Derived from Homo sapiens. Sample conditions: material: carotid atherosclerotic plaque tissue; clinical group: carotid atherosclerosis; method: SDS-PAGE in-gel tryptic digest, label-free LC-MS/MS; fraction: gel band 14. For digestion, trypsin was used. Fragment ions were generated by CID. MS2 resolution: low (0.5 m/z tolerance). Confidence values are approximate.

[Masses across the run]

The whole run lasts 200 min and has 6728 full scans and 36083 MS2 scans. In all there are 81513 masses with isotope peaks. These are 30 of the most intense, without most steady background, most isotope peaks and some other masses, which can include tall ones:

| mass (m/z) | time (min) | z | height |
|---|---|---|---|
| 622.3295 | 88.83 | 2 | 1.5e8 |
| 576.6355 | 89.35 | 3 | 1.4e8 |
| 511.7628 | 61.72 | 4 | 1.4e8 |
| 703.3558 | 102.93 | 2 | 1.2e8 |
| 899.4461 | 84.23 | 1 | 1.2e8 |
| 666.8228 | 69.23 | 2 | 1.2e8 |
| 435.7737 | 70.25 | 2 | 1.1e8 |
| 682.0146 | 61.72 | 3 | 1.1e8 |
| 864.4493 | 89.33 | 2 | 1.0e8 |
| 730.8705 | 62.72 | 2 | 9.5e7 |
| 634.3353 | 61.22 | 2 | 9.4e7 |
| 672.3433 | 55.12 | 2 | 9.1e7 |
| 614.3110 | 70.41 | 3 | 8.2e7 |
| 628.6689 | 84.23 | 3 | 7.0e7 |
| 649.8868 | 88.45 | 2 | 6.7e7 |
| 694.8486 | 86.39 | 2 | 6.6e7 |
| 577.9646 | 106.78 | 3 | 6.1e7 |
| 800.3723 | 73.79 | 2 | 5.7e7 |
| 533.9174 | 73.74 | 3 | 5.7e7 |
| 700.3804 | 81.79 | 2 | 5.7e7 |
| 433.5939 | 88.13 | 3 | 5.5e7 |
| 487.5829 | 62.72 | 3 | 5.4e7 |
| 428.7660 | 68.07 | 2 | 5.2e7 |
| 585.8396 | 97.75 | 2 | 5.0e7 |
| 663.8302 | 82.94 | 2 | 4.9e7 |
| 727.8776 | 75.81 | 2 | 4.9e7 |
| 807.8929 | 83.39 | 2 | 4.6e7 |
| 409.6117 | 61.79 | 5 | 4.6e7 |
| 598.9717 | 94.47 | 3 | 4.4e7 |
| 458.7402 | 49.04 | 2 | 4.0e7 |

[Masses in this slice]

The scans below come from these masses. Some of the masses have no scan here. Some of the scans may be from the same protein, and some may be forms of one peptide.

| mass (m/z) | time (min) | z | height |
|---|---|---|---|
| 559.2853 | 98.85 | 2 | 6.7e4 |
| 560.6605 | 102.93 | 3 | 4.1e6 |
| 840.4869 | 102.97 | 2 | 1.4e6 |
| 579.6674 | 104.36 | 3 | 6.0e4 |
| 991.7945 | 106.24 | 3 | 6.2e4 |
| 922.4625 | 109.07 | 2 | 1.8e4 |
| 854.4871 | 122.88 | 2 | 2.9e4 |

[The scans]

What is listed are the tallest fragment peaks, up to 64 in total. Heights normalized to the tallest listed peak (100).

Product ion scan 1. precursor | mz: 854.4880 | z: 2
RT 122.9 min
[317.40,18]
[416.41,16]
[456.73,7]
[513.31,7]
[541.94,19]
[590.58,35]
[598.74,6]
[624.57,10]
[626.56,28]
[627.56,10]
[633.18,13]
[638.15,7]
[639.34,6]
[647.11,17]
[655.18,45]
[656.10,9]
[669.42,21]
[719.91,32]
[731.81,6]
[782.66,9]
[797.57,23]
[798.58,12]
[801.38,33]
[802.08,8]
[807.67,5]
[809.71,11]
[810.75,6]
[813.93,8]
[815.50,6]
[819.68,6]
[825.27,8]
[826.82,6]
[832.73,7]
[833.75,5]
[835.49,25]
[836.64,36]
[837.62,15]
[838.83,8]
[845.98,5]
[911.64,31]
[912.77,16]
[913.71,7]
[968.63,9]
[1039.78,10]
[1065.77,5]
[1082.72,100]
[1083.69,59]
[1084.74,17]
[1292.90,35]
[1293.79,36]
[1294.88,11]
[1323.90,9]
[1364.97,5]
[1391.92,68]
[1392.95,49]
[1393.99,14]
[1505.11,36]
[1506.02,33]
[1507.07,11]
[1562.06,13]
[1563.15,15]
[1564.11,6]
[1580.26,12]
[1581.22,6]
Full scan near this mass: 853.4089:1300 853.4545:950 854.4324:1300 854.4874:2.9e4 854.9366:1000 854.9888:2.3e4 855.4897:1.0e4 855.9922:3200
Likeliest peptide: [+27.9949]-IEEIRLEGNPIVLGK
Estimated probability: 85%
Other contenders: none of these [15%]
Fragment annotation:
317.40  y3
416.41  y4
513.31  b4
541.94  b9²⁺
590.58  b10²⁺
598.74  y11²⁺
626.56  y6
627.56  y6+i
647.11  b11²⁺
655.18  y12²⁺
669.42  b5
719.91  y13²⁺
782.66  b6
797.57  y8
798.58  y8+i
911.64  b7
912.77  b7+i
968.63  b8
1039.78  y10
1065.77  b9-NH3
1082.72  b9
1083.69  b9+i
1292.90  b11
1293.79  b11+i
1391.92  b12
1392.95  b12+i
1505.11  b13
1506.02  b13+i
1562.06  b14
1563.15  b14+i

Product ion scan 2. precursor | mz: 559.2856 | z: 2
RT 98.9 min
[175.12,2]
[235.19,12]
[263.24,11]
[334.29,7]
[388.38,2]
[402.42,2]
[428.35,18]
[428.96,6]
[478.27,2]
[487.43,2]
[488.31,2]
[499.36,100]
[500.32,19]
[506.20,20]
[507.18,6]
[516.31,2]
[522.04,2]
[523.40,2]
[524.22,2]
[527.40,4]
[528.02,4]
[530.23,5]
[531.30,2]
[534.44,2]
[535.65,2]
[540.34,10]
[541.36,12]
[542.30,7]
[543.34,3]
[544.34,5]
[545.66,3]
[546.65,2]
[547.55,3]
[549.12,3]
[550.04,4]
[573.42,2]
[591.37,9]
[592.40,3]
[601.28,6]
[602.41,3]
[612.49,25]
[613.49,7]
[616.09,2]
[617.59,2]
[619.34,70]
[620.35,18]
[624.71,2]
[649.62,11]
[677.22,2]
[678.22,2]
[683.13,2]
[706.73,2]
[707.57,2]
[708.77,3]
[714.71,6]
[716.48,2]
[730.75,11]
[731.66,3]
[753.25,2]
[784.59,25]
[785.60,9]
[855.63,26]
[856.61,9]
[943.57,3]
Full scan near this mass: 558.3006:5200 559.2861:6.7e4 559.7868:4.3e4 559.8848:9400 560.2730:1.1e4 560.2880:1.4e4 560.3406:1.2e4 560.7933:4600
Likeliest peptide: DFAD[+57.0215]IPNLR
Estimated probability: 90%
Fragment annotation:
235.19  a2
263.24  b2
334.29  b3
402.42  y3
428.35  y7²⁺
488.31  b4-H2O
499.36  y4
500.32  y4+i
506.20  b4
507.18  b4+i
591.37  a5
601.28  b5-H2O
602.41  b5-H2O+i
612.49  y5
613.49  y5+i
619.34  b5
620.35  b5+i
716.48  b6
784.59  y6
785.60  y6+i
855.63  y7
856.61  y7+i
943.57  b8

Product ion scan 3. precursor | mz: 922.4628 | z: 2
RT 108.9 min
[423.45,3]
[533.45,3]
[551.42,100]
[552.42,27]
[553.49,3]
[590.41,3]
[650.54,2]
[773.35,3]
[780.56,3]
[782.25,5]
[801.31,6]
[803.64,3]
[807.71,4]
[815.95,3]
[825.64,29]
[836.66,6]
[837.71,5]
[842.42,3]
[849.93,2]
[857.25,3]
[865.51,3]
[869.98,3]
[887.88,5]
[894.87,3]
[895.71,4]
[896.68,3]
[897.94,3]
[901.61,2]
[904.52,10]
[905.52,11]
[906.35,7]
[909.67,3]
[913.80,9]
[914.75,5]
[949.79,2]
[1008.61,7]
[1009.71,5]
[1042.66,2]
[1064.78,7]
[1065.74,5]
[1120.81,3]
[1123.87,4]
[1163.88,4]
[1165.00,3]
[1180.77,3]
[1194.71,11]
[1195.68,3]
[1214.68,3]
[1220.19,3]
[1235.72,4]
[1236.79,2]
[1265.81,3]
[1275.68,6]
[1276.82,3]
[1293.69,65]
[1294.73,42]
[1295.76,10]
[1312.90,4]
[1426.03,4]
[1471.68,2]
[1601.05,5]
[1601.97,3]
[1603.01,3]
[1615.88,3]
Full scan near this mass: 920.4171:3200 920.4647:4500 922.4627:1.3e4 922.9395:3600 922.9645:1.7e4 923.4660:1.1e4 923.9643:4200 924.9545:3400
Likeliest peptide: VYC[+57.0215]EEVDIDAVPPLPK
Estimated probability: 99%
Fragment annotation:
423.45  b3
551.42  y5
552.42  b4
553.49  b4+i
650.54  y6
780.56  b6
836.66  y8
913.80  precursor-H2O²⁺
949.79  y9
1008.61  b8
1009.71  b8+i
1064.78  y10
1065.74  y10+i
1163.88  y11
1165.00  y11+i
1194.71  b10
1195.68  b10+i
1275.68  b11-H2O
1276.82  b11-H2O+i
1293.69  b11
1294.73  b11+i
1601.05  b14
1601.97  b14+i

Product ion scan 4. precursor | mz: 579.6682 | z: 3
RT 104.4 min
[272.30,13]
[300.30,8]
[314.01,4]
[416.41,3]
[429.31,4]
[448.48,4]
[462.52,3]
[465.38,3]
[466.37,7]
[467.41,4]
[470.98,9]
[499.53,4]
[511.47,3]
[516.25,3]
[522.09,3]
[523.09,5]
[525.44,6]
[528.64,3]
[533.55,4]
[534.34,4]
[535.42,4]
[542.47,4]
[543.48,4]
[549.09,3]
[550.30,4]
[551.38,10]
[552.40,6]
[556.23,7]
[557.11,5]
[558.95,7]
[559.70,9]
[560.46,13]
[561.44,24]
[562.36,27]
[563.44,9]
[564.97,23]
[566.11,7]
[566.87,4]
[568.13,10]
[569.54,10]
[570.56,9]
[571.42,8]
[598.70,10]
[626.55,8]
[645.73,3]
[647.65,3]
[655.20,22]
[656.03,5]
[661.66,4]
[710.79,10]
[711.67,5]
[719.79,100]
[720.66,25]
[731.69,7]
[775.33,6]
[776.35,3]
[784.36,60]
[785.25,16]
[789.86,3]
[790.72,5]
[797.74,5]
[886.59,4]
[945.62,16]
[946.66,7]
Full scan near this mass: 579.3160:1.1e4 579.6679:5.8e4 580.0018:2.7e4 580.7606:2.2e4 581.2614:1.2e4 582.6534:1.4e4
Against scan 1, the neutral mass is about 29.02 Da heavier. Recurring here: scan 1's y4, y6, y11²⁺, y12²⁺ and y13²⁺.
Likeliest peptide: [+57.0215]-IEEIRLEGNPIVLGK
Estimated probability: 65%
Other contenders: IE[+57.0215]EIRLEGNPIVLGK [20%]; none of these [15%]
The site of the modification is ambiguous.
Fragment annotation, assuming the first:
416.41  y4
429.31  b3
470.98  b7²⁺
598.70  y11²⁺
626.55  y6
655.20  y12²⁺
719.79  y13²⁺
784.36  y14²⁺

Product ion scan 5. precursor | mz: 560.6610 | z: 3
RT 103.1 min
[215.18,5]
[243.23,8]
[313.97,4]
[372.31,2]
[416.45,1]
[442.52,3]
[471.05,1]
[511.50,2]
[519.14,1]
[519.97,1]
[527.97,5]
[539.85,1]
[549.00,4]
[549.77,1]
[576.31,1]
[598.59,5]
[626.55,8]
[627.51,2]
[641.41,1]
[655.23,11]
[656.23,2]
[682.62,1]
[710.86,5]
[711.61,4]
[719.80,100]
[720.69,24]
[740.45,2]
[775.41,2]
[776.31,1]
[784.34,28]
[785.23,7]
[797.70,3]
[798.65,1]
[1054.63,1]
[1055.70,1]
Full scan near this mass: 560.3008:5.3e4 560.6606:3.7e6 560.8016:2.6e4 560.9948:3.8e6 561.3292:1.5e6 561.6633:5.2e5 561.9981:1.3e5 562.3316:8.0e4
Compared with scan 1, this peptide measures about 28.00 Da lighter. The peaks in common include that scan's y6, y8, y11²⁺, y12²⁺ and y13²⁺. Moved by the same mass, divided by the ion's charge: that scan's b5 to 641.41, b9 to 1054.63, b9²⁺ to 527.97.
Likeliest peptide: IEEIRLEGNPIVLGK
Estimated probability: 99%
Fragment annotation:
215.18  a2
243.23  b2
313.97  y6²⁺
372.31  b3
442.52  b7²⁺
527.97  b9²⁺
598.59  y11²⁺
626.55  y6
627.51  y6+i
641.41  b5
655.23  y12²⁺
719.80  y13²⁺
784.34  y14²⁺
797.70  y8
798.65  y8+i
1054.63  b9
1055.70  b9+i

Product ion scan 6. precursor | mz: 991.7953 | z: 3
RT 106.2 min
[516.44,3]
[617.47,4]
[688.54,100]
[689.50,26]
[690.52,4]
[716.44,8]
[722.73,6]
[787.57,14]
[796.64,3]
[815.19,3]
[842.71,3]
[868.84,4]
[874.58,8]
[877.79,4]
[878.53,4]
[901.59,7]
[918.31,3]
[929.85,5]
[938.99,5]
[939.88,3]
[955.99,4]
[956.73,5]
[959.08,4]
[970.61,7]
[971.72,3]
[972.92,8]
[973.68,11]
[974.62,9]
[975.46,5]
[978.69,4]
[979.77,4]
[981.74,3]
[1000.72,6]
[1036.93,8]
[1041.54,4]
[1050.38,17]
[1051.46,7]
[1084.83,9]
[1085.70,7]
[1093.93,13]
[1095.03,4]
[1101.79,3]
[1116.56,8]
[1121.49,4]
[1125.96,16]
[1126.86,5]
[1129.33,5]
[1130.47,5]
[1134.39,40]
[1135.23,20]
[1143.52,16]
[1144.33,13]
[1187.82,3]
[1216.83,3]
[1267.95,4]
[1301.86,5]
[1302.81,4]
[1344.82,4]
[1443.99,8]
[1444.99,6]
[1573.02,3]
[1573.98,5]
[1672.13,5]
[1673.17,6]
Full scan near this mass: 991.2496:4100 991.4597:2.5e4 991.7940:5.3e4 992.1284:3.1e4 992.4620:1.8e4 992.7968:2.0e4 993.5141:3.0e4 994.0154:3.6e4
Likeliest peptide: QEEESLGQVTDQVEVN[+0.9840]AQNSVPDEEAK
Estimated probability: 35%
Other contenders: QEEESLGQVTDQVEVNAQNSVPDEEAK selected as M+1 [30%]; QEEESLGQVTDQ[+0.9840]VEVNAQNSVPDEEAK [20%]; none of these [15%]
Fragment annotation, assuming the first:
516.44  b4
688.54  y6
689.50  y6+i
716.44  b6
787.57  y7
874.58  y8
901.59  b8
970.61  y9-H2O
971.72  y9-H2O+i
1000.72  b9
1050.38  b19²⁺
1093.93  b20²⁺
1134.39  b21-H2O²⁺
1143.52  b21²⁺
1187.82  y11
1216.83  b11
1344.82  b12
1443.99  b13
1444.99  b13+i

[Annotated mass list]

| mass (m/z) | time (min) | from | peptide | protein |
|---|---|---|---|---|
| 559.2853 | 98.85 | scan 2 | DFAD[+57.0215]IPNLR | OGN |
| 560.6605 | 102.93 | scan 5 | IEEIRLEGNPIVLGK | OGN |
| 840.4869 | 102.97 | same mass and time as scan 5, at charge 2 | IEEIRLEGNPIVLGK | OGN |
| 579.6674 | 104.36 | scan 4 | [+57.0215]-IEEIRLEGNPIVLGK (site uncertain) | OGN |
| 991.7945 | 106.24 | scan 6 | QEEESLGQVTDQVEVN[+0.9840]AQNSVPDEEAK (modification uncertain) | CALD1 |
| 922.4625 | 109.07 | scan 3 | VYC[+57.0215]EEVDIDAVPPLPK | OGN |
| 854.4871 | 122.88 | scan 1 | [+27.9949]-IEEIRLEGNPIVLGK | OGN |

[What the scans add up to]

- Scans 1, 2, 3, 4 and 5: 3 peptides of Mimecan (OGN, P20774). These scans cover residues 104-119, 138-146 and 267-281 of its 298 residues.